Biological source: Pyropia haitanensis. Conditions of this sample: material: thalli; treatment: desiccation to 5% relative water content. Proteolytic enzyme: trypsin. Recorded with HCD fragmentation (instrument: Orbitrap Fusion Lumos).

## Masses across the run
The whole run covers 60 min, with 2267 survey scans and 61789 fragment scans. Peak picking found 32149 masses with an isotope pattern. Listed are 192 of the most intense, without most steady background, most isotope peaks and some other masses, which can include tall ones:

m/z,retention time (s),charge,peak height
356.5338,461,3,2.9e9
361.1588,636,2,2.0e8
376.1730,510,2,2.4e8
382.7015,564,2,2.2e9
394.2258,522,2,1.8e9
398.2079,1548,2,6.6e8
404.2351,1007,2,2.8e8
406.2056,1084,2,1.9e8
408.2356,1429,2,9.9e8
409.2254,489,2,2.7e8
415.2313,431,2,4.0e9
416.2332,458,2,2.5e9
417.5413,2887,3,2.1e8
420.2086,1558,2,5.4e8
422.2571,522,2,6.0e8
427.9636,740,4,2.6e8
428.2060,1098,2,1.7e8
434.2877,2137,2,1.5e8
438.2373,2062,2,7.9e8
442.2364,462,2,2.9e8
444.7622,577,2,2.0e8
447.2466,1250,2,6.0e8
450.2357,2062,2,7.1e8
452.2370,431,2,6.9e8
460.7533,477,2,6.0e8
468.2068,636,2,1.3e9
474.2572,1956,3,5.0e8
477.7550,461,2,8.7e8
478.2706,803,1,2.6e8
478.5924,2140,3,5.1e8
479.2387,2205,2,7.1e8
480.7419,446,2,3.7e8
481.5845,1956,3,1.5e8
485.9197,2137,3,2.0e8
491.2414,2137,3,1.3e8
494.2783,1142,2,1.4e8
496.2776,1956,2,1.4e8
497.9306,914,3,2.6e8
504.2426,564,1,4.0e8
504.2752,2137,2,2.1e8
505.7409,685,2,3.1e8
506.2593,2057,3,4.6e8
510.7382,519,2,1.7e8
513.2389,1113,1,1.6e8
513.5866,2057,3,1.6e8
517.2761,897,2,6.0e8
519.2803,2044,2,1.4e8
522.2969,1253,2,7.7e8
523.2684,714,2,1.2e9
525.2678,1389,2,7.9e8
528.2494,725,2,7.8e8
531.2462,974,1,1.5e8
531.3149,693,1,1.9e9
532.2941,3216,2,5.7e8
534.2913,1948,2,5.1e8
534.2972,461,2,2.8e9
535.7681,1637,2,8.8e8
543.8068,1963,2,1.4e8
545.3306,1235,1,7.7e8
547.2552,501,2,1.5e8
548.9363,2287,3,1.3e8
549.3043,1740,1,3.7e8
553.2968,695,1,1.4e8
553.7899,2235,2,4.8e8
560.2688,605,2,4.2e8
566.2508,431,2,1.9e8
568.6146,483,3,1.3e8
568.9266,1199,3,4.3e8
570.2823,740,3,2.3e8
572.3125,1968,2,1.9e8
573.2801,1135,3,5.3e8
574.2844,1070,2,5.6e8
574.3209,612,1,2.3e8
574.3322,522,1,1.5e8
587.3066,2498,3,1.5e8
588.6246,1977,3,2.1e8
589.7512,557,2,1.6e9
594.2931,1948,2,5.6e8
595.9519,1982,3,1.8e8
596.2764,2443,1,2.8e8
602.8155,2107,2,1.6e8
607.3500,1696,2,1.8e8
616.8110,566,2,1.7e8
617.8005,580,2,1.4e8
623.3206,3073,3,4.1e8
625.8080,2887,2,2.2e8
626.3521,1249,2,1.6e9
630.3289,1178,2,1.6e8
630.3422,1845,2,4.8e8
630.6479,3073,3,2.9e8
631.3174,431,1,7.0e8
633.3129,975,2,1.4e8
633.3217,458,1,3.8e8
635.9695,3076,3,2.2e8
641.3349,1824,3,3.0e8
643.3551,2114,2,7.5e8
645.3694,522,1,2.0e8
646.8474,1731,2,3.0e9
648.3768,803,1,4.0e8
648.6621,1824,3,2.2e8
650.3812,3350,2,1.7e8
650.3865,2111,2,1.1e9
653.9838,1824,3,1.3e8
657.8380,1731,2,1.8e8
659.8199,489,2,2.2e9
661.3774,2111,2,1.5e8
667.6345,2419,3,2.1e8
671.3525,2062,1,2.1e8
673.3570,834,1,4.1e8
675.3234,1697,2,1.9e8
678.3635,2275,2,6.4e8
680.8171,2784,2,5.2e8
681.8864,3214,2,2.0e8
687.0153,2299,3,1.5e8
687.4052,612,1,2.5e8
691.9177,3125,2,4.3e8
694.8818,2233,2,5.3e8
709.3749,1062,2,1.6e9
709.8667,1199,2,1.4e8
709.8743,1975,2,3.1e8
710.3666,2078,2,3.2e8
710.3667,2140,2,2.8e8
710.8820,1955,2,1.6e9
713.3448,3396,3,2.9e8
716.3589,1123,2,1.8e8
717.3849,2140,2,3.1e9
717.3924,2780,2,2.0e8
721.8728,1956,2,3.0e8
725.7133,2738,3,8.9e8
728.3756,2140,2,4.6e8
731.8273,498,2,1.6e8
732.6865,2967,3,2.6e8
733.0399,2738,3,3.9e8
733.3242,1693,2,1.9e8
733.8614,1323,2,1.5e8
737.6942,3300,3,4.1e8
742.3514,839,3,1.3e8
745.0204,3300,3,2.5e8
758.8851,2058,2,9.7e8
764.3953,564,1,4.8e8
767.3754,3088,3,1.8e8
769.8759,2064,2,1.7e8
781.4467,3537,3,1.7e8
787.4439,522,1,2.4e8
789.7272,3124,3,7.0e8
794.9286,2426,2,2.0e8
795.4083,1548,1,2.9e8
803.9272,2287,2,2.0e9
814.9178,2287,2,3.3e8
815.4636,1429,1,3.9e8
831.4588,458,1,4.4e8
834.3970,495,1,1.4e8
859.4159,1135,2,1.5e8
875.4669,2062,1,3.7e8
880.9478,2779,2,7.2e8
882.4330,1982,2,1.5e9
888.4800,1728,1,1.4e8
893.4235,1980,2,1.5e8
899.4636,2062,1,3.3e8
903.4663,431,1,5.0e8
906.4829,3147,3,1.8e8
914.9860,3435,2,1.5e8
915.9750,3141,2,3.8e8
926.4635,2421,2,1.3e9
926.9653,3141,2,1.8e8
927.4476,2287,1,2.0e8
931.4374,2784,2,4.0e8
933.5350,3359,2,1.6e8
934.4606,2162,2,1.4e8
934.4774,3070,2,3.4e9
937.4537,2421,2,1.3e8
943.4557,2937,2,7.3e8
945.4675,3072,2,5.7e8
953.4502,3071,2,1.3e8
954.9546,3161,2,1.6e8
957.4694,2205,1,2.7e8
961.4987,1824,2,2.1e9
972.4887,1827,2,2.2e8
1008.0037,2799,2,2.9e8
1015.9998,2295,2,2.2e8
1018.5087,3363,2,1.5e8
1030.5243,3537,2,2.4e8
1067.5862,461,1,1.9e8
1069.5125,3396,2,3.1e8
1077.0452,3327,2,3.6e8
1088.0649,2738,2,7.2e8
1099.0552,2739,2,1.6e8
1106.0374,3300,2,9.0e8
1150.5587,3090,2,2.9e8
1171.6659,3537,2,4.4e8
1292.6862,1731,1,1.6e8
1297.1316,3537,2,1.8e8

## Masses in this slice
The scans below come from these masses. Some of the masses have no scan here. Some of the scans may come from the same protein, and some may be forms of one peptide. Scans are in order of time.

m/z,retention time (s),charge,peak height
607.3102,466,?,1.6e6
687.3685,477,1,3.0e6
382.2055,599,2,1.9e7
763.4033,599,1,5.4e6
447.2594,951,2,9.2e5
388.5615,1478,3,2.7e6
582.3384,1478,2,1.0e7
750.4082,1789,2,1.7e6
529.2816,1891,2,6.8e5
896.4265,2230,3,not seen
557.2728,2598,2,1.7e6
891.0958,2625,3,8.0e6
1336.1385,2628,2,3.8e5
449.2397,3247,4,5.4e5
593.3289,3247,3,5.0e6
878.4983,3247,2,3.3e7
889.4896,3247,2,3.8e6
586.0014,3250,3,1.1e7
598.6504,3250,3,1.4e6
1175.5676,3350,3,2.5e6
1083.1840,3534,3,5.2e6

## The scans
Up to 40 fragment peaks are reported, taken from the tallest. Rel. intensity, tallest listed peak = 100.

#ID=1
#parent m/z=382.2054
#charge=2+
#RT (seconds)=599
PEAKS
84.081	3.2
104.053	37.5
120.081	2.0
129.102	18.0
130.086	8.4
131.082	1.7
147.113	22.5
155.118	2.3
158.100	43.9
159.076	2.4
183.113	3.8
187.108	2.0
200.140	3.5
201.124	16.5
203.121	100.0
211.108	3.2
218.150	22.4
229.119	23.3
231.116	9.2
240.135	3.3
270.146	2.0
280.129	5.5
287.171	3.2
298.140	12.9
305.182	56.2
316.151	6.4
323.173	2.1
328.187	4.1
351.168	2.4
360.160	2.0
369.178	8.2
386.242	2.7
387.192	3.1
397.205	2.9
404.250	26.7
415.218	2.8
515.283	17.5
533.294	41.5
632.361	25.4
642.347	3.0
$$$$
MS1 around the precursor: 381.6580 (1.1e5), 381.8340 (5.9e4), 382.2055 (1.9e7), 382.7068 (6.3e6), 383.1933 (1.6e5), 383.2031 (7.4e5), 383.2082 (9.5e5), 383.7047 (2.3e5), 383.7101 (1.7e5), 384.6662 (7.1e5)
Peak assignments:
mz,ion
147.113,y1
218.150,y2
305.182,y3
404.250,y4
533.294,y5
632.361,y6
231.116,b2
360.160,b3
129.102,y1-18
130.086,y1-17
200.140,y2-18
201.124,y2-17
287.171,y3-18
386.242,y4-18
515.283,y5-18
203.121,a2
131.082,internal SA-28
159.076,internal SA
187.108,internal VS
211.108,internal VE-18
229.119,internal VE
298.140,internal EVS-18
316.151,internal EVS
328.187,internal VEV
415.218,internal VEVS
84.081,K-17 immonium
104.053,M immonium
Proposed peptide: MVEVSAK, 0.99

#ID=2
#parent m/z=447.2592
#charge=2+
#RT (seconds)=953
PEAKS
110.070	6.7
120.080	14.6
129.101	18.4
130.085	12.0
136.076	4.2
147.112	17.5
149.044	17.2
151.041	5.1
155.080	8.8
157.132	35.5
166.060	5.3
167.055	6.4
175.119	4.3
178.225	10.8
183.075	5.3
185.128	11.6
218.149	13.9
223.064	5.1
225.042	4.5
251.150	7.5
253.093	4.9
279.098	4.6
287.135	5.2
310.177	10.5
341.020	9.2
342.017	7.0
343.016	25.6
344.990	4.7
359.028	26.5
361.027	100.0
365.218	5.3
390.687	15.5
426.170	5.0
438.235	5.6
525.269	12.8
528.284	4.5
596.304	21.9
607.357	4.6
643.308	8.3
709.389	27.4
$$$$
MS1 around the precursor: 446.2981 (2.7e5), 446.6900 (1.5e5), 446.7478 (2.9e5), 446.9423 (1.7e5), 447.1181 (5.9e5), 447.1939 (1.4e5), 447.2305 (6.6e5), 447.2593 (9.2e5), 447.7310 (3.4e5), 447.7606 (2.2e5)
Peak assignments:
mz,ion
147.112,y1
310.177,y2
438.235,y4
525.269,y5
596.304,y6
709.389,y7
185.128,b2
129.101,y1-18
130.085,y1-17
157.132,a2
287.135,internal ASGA
136.076,Y immonium
Proposed peptide: AIIASGAYK, 0.99

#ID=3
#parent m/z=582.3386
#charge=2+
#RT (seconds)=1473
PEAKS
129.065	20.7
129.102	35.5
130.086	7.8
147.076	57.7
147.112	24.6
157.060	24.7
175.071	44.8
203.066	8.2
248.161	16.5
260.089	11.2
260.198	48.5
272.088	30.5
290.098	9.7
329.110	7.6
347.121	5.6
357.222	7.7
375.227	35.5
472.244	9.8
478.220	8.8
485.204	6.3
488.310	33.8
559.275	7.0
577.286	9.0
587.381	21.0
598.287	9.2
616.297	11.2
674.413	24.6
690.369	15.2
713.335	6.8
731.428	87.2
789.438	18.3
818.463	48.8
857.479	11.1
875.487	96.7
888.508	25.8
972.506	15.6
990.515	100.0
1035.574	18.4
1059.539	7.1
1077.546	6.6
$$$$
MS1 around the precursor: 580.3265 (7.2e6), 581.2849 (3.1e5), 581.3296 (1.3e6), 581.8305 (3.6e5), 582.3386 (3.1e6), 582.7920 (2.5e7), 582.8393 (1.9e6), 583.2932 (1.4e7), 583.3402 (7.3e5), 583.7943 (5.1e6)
Peak assignments:
mz,ion
147.112,y1
248.161,y2
478.220,y4
577.286,y5
690.369,y6
789.438,y7
888.508,y8
1035.574,y9
129.102,y1-18
130.086,y1-17
559.275,y5-18
Proposed peptide: KFVVIVDDTK, 0.99
Another precursor seems to contribute: SSDGSGSVLDIK (2+), giving b2 175.071, y2 260.198, b3 290.098, b4 347.121, y3 375.227, y4 488.310, y5 587.381, y6 674.413, y7 731.428, y8 818.463, y9 875.487, y10 990.515, y11 1077.546

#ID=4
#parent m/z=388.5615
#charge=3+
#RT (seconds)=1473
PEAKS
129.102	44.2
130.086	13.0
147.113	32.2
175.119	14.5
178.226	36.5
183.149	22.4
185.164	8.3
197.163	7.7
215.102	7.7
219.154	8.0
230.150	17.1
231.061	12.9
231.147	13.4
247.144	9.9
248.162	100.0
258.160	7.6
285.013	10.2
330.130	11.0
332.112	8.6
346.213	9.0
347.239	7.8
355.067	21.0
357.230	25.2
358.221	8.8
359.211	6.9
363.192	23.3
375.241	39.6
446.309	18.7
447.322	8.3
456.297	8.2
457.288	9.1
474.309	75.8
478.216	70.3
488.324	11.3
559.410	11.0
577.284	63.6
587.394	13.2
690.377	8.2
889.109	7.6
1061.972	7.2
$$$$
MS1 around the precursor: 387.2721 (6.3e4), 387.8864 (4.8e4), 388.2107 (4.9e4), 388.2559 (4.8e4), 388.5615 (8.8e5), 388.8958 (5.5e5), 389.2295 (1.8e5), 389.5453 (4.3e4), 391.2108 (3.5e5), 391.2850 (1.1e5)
Same neutral mass as scan 3, at another charge and at about the same time. Shared peaks include that scan's y1, y2, y4, y5 and y6.
Peak assignments:
mz,ion
147.113,y1
248.162,y2
363.192,y3
478.216,y4
577.284,y5
690.377,y6
375.241,b3
474.309,b4
587.394,b5
129.102,y1-18
130.086,y1-17
230.150,y2-18
258.160,b2-18
357.230,b3-18
456.297,b4-18
457.288,b4-17
215.102,internal VD
231.061,internal DD
247.144,internal FV
330.130,internal VDD
332.112,internal DDT
346.213,internal FVV
Proposed peptide: KFVVIVDDTK, 0.99

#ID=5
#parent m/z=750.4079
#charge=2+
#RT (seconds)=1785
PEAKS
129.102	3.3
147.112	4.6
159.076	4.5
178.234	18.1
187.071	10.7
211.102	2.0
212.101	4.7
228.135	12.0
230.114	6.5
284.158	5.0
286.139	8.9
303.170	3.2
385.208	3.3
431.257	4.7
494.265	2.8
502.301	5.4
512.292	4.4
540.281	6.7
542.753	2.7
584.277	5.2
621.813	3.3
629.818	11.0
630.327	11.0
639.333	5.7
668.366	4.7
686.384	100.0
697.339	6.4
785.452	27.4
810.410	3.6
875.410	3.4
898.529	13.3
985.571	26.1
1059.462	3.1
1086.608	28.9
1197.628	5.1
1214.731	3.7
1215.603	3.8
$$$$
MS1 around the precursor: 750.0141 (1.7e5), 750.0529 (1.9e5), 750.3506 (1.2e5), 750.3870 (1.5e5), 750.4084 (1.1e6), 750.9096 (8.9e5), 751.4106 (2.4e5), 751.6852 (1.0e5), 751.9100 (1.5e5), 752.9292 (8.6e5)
Peak assignments:
mz,ion
147.112,y1
431.257,y5
502.301,y6
686.384,y8
785.452,y9
898.529,y10
985.571,y11
1086.608,y12
286.139,b3
129.102,y1-18
668.366,y8-18
1197.628,y13-17
584.277,b6-18
697.339,b7-18
159.076,internal SA
212.101,internal QT-18
228.135,internal GGL
230.114,internal QT
284.158,internal VPS
Proposed peptide: GDIQTSLVPSAGGGLK, 0.99

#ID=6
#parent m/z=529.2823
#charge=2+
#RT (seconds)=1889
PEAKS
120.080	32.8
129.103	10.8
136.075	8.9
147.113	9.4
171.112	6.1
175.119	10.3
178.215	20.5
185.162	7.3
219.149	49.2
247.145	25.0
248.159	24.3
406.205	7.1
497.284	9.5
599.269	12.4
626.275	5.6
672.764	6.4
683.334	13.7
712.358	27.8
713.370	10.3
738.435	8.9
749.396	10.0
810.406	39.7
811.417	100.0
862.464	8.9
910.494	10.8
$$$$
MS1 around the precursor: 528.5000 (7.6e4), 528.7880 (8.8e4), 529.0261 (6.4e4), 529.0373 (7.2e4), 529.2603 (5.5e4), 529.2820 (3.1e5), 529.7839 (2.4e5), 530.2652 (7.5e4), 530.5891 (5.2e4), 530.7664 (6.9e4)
Peak assignments:
mz,ion
147.113,y1
248.159,y2
599.269,y5
712.358,y6
811.417,y7
406.205,y7^2
910.494,y8
247.145,b2
810.406,b7
129.103,y1-18
219.149,a2
120.080,F immonium
Proposed peptide: FVVIVDDTK + a sodium ion in place of a proton (+21.982 Da) (site open), 0.90

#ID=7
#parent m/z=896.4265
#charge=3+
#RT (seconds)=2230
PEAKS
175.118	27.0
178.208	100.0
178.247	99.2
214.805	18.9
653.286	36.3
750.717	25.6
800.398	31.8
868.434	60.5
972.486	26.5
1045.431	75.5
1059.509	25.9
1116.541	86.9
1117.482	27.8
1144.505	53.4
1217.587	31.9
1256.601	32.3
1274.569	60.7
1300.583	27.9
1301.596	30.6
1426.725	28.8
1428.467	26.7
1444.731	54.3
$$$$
Peak assignments:
mz,ion
175.118,y1
800.398,y6
972.486,y8
1059.509,y9
1116.541,y10
1217.587,y11
1444.731,y14
653.286,b6
1045.431,b10
1144.505,b11
1300.583,b13
1256.601,y12-18
1301.596,b13+i
Proposed peptide: SVDDHVTSGM[Oxidation]VVGLGTGSTAYYAVER, 0.90

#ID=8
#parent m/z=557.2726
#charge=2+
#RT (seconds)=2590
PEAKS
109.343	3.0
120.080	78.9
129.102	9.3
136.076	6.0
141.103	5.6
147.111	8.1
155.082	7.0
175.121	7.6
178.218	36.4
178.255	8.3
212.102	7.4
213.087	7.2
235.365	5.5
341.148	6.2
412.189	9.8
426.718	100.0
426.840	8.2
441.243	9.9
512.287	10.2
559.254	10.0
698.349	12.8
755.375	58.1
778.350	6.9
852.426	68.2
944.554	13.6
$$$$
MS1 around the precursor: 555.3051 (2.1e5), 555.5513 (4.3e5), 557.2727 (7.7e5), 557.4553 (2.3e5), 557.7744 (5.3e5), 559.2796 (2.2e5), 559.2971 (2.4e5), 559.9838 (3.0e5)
Peak assignments:
mz,ion
147.111,y1
441.243,y3
512.287,y4
698.349,y6
755.375,y7
852.426,y8
426.718,y8^2
129.102,y1-18
155.082,internal PG
212.102,internal PGG
341.148,internal PGGE
559.254,internal PGGEAF
120.080,F immonium
Proposed peptide: GGFPGGEAFFK, 0.99

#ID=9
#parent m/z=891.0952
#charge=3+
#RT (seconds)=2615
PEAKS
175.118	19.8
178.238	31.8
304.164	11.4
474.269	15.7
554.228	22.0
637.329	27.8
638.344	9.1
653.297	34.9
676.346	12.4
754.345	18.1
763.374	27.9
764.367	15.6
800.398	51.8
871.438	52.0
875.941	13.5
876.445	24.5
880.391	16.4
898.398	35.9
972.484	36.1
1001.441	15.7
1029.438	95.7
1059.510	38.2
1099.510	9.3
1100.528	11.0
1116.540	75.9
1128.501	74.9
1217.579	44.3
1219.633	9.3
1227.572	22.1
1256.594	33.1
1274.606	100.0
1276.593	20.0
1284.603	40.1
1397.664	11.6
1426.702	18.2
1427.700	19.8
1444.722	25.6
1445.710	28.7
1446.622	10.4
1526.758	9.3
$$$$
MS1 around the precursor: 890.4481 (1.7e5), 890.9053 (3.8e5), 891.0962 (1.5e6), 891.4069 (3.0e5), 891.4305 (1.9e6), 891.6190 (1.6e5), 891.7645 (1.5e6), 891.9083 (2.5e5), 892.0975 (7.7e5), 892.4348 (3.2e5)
Compared with scan 7, the neutral mass is about 15.99 Da lighter. Shared peaks include that scan's b6, y1, y6, y8, y9, y10, y11 and y14. Shifted by that mass: scan 7's b10 to 1029.438, b11 to 1128.501, b13 to 1284.603.
Peak assignments:
mz,ion
175.118,y1
304.164,y2
474.269,y4
637.329,y5
800.398,y6
871.438,y7
972.484,y8
1059.510,y9
1116.540,y10
1217.579,y11
1274.606,y12
1444.722,y14
554.228,b5
653.297,b6
754.345,b7
898.398,b9
1029.438,b10
1128.501,b11
1227.572,b12
1284.603,b13
1397.664,b14
1099.510,b22^2
1256.594,y12-18
1426.702,y14-18
1427.700,y14-17
1526.758,y15-17
763.374,y15-18^2
880.391,b9-18
1001.441,a10
Proposed peptide: SVDDHVTSGMVVGLGTGSTAYYAVER, 0.99

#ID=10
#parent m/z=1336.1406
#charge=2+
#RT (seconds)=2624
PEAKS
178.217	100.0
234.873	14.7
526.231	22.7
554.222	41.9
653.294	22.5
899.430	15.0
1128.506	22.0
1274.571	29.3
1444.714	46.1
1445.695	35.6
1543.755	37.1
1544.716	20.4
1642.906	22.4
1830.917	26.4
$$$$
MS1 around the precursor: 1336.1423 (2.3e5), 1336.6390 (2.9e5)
The same neutral mass as scan 9, in a different charge state and at about the same time. Shared peaks include scan 9's b5, b6, b11 and y14.
Peak assignments:
mz,ion
1444.714,y14
1830.917,y18
554.222,b5
653.294,b6
1128.506,b11
526.231,a5
Proposed peptide: SVDDHVTSGMVVGLGTGSTAYYAVER, 0.60

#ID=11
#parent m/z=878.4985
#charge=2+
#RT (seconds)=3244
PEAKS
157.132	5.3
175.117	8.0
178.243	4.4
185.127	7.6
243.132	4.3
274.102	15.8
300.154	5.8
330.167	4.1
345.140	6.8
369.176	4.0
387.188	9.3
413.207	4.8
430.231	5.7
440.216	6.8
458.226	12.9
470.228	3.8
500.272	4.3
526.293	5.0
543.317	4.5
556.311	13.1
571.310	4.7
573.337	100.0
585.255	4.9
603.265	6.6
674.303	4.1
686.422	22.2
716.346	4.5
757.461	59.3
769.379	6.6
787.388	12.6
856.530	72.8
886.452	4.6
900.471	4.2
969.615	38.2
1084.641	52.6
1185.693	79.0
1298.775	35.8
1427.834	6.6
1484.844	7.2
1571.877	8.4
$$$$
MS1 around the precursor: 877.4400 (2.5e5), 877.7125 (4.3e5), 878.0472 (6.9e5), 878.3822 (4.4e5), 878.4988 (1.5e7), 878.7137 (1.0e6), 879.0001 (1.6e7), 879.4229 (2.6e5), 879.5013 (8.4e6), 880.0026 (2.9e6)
Peak assignments:
mz,ion
175.117,y1
573.337,y5
686.422,y6
757.461,y7
856.530,y8
969.615,y9
1084.641,y10
1185.693,y11
1298.775,y12
1427.834,y13
1484.844,y14
1571.877,y15
185.127,b2
458.226,b5
571.310,b6
787.388,b8
900.471,b9
556.311,y5-17
440.216,b5-18
769.379,b8-18
157.132,a2
430.231,a5
543.317,a6
274.102,internal SGE
330.167,internal LTD
345.140,internal ASGE
387.188,internal SGEL
Proposed peptide: LASGELTDIVAIPTSIR, 0.99

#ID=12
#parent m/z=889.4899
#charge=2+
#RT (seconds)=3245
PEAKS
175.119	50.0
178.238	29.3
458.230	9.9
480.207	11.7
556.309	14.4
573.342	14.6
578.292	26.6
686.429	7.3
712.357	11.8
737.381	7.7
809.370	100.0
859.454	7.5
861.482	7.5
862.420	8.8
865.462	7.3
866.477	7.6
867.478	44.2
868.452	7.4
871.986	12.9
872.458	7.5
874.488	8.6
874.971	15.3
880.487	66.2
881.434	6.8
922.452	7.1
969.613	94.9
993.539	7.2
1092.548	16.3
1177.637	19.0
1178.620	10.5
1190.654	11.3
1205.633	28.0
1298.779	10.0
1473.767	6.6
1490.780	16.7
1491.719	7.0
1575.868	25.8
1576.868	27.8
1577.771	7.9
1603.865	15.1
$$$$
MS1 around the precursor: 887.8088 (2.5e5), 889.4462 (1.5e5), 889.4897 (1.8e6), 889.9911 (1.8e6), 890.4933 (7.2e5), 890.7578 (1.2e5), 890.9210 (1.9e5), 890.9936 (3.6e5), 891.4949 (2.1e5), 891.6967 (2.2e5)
Peak assignments:
mz,ion
175.119,y1
573.342,y5
686.429,y6
969.613,y9
1298.779,y12
480.207,b5
809.370,b8
922.452,b9
1092.548,b11
1205.633,b12
1490.780,b15
1603.865,b16
556.309,y5-17
1575.868,a16
880.487,prec-18^2
1576.868,a16+i
Proposed peptide: LASGELTDIVAIPTSIR plus a sodium ion in place of a proton (+21.982 Da), site not determined, 0.40

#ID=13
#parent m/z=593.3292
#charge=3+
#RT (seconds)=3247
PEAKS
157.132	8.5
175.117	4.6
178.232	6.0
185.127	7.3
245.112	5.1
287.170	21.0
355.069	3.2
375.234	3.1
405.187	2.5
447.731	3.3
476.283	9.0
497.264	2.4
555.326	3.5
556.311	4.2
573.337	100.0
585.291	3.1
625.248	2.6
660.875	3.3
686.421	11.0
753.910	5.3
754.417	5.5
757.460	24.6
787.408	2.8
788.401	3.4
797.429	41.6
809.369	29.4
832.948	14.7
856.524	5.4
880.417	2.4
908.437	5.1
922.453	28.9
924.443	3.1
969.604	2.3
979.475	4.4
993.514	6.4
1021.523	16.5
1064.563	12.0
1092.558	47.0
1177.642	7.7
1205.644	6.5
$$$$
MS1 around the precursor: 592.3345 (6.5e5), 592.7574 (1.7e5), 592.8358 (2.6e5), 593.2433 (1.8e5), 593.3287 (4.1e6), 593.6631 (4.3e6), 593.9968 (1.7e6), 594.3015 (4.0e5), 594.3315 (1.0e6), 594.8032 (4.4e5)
Relative to scan 11, this peptide measures about 21.98 Da heavier. Recurring here: that scan's b2, y1, y5, y6, y7, y8 and y9. Moved by the same mass: that scan's b8 to 809.369, b9 to 922.453.
Peak assignments:
mz,ion
175.117,y1
375.234,y3
476.283,y4
573.337,y5
287.170,y5^2
686.421,y6
757.460,y7
856.524,y8
969.604,y9
660.875,y12^2
753.910,y14^2
797.429,y15^2
832.948,y16^2
185.127,b2
809.369,b8
922.453,b9
1021.523,b10
1092.558,b11
1205.644,b12
555.326,y5-18
556.311,y5-17
157.132,a2
1064.563,a11
1177.642,a12
754.417,y14^2+i
Proposed peptide: LASGELTDIVAIPTSIR and a sodium ion in place of a proton (+21.982 Da), position not fixed by the fragments, 0.90

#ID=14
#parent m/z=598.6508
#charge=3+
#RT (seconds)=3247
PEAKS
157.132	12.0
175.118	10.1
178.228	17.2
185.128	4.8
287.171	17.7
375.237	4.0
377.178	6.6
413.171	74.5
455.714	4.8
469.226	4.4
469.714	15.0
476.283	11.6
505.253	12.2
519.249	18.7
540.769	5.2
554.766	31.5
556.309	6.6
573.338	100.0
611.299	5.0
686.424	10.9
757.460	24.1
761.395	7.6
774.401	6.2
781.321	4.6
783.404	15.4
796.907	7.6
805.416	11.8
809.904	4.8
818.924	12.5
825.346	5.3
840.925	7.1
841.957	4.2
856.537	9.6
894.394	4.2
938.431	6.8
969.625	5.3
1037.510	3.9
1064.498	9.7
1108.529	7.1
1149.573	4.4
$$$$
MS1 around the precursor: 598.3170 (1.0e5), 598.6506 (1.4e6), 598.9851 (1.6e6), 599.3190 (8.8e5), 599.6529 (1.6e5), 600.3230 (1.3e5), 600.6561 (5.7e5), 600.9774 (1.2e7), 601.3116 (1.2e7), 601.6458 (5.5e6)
Compared with scan 11, this peptide measures about 37.95 Da heavier. Shared peaks include scan 11's b2, y1, y5, y6, y7, y8 and y9. Shifted by that mass: that scan's b8 to 825.346, b9 to 938.431.
Peak assignments:
mz,ion
175.118,y1
375.237,y3
476.283,y4
573.338,y5
287.171,y5^2
686.424,y6
757.460,y7
856.537,y8
969.625,y9
805.416,y15^2
840.925,y16^2
185.128,b2
825.346,b8
938.431,b9
1108.529,b11
556.309,y5-17
796.907,y15-17^2
157.132,a2
Proposed peptide: LASGELTDIVAIPTSIR with a calcium ion in place of two protons (+37.947 Da) (unlocalised), 0.90

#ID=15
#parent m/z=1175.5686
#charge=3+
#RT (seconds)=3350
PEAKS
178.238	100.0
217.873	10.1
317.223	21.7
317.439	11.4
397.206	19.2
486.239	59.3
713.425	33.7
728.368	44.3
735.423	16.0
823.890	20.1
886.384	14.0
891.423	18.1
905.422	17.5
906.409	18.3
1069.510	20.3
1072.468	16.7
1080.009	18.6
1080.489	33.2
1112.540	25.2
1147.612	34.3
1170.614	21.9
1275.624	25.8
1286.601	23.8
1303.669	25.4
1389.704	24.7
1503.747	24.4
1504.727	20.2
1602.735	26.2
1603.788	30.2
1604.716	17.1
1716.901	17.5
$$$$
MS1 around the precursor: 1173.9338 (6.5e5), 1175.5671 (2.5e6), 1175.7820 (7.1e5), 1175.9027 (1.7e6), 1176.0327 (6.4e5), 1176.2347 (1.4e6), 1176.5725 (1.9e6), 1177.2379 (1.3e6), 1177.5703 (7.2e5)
Peak assignments:
mz,ion
317.223,y3
713.425,y7
1112.540,y10
1275.624,y11
1503.747,y13
486.239,b4
728.368,b7
823.890,b15^2
905.422,b16^2
1604.716,b28^2
1170.614,b11-18
1286.601,b12-17
Proposed peptide: VRDDGGKPYVTDNDNYIVDLYFTEPIADAVK + a sodium ion in place of a proton (+21.982 Da) (site open), 0.40

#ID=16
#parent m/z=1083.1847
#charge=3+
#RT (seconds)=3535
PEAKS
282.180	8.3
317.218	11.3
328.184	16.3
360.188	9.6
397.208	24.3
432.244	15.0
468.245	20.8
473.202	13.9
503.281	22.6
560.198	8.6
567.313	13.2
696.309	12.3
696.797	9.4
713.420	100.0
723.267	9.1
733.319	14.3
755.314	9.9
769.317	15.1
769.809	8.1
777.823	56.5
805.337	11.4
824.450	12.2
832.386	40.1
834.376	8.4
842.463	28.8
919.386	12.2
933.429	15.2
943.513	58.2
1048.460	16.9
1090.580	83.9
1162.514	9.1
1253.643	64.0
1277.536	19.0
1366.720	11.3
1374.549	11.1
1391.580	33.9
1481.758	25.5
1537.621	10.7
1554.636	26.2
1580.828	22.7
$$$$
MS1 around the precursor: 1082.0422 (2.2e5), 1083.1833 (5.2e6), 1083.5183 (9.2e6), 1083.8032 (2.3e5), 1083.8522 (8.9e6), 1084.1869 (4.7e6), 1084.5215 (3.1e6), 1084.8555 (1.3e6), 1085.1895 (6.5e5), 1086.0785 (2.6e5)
Peak assignments:
mz,ion
317.218,y3
432.244,y4
503.281,y5
713.420,y7
842.463,y8
943.513,y9
1090.580,y10
1253.643,y11
1366.720,y12
1481.758,y13
1580.828,y14
473.202,b5
733.319,b7
832.386,b8
933.429,b9
1048.460,b10
1162.514,b11
1277.536,b12
1391.580,b13
1554.636,b14
777.823,b14^2
834.376,b15^2
824.450,y8-18
1374.549,b13-17
1537.621,b14-17
769.317,b14-17^2
282.180,internal PIA
397.208,internal PIAD
468.245,internal PIADA
567.313,internal PIADAV
Proposed peptide: DDGGKPYVTDNDNYIVDLYFTEPIADAVK, 0.99

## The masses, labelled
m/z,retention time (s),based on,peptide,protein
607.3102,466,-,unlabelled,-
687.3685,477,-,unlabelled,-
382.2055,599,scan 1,MVEVSAK,Uncharacterized protein (A0ACC3C727)
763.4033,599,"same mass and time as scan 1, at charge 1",MVEVSAK,Uncharacterized protein (A0ACC3C727)
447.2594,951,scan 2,AIIASGAYK,Uncharacterized protein (A0ACC3CBV5)
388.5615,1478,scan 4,KFVVIVDDTK,Uncharacterized protein (A0ACC3C727)
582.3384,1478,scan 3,KFVVIVDDTK,Uncharacterized protein (A0ACC3C727)
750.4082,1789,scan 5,GDIQTSLVPSAGGGLK,Uncharacterized protein (A0ACC3C0K0)
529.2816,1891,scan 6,FVVIVDDTK with a sodium ion in place of a proton (+21.982 Da) (unlocalised),Uncharacterized protein (A0ACC3C727)
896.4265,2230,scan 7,SVDDHVTSGM[Oxidation]VVGLGTGSTAYYAVER,Uncharacterized protein (A0ACC3C727)
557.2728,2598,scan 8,GGFPGGEAFFK,Uncharacterized protein (A0ACC3C0K0)
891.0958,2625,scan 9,SVDDHVTSGMVVGLGTGSTAYYAVER,Uncharacterized protein (A0ACC3C727)
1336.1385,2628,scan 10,SVDDHVTSGMVVGLGTGSTAYYAVER (uncertain),"Uncharacterized protein (A0ACC3C727), if the peptide is right"
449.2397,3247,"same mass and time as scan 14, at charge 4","LASGELTDIVAIPTSIR and a calcium ion in place of two protons (+37.947 Da), position not fixed by the fragments",Uncharacterized protein (A0ACC3C727)
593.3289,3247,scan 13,LASGELTDIVAIPTSIR with a sodium ion in place of a proton (+21.982 Da) (unlocalised),Uncharacterized protein (A0ACC3C727)
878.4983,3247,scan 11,LASGELTDIVAIPTSIR,Uncharacterized protein (A0ACC3C727)
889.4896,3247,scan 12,"LASGELTDIVAIPTSIR, carrying a sodium ion in place of a proton (+21.982 Da) at an undetermined site (only a guess)","Uncharacterized protein (A0ACC3C727), if the peptide is right"
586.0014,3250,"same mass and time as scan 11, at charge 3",LASGELTDIVAIPTSIR,Uncharacterized protein (A0ACC3C727)
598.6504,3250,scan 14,"LASGELTDIVAIPTSIR and a calcium ion in place of two protons (+37.947 Da), position not fixed by the fragments",Uncharacterized protein (A0ACC3C727)
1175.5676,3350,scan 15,"VRDDGGKPYVTDNDNYIVDLYFTEPIADAVK plus a sodium ion in place of a proton (+21.982 Da), site not determined (only a guess)","Uncharacterized protein (A0ACC3C727), if the peptide is right"
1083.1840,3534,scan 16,DDGGKPYVTDNDNYIVDLYFTEPIADAVK,Uncharacterized protein (A0ACC3C727)

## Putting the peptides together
- Scans 1, 3, 4, 6, 7, 9, 11, 13, 14 and 16: 6 peptides of Uncharacterized protein (I4F81_008456, A0ACC3C727, Pyropia yezoensis). These scans cover residues 15-40, 45-61, 111-127 and 169-197 of its 600 residues. Scans 10, 12 and 15 may belong here too.
- Scans 5 and 8: 2 peptides of Uncharacterized protein (I4F81_006039, A0ACC3C0K0, Pyropia yezoensis). These scans cover residues 59-69 and 272-287 of its 359 residues.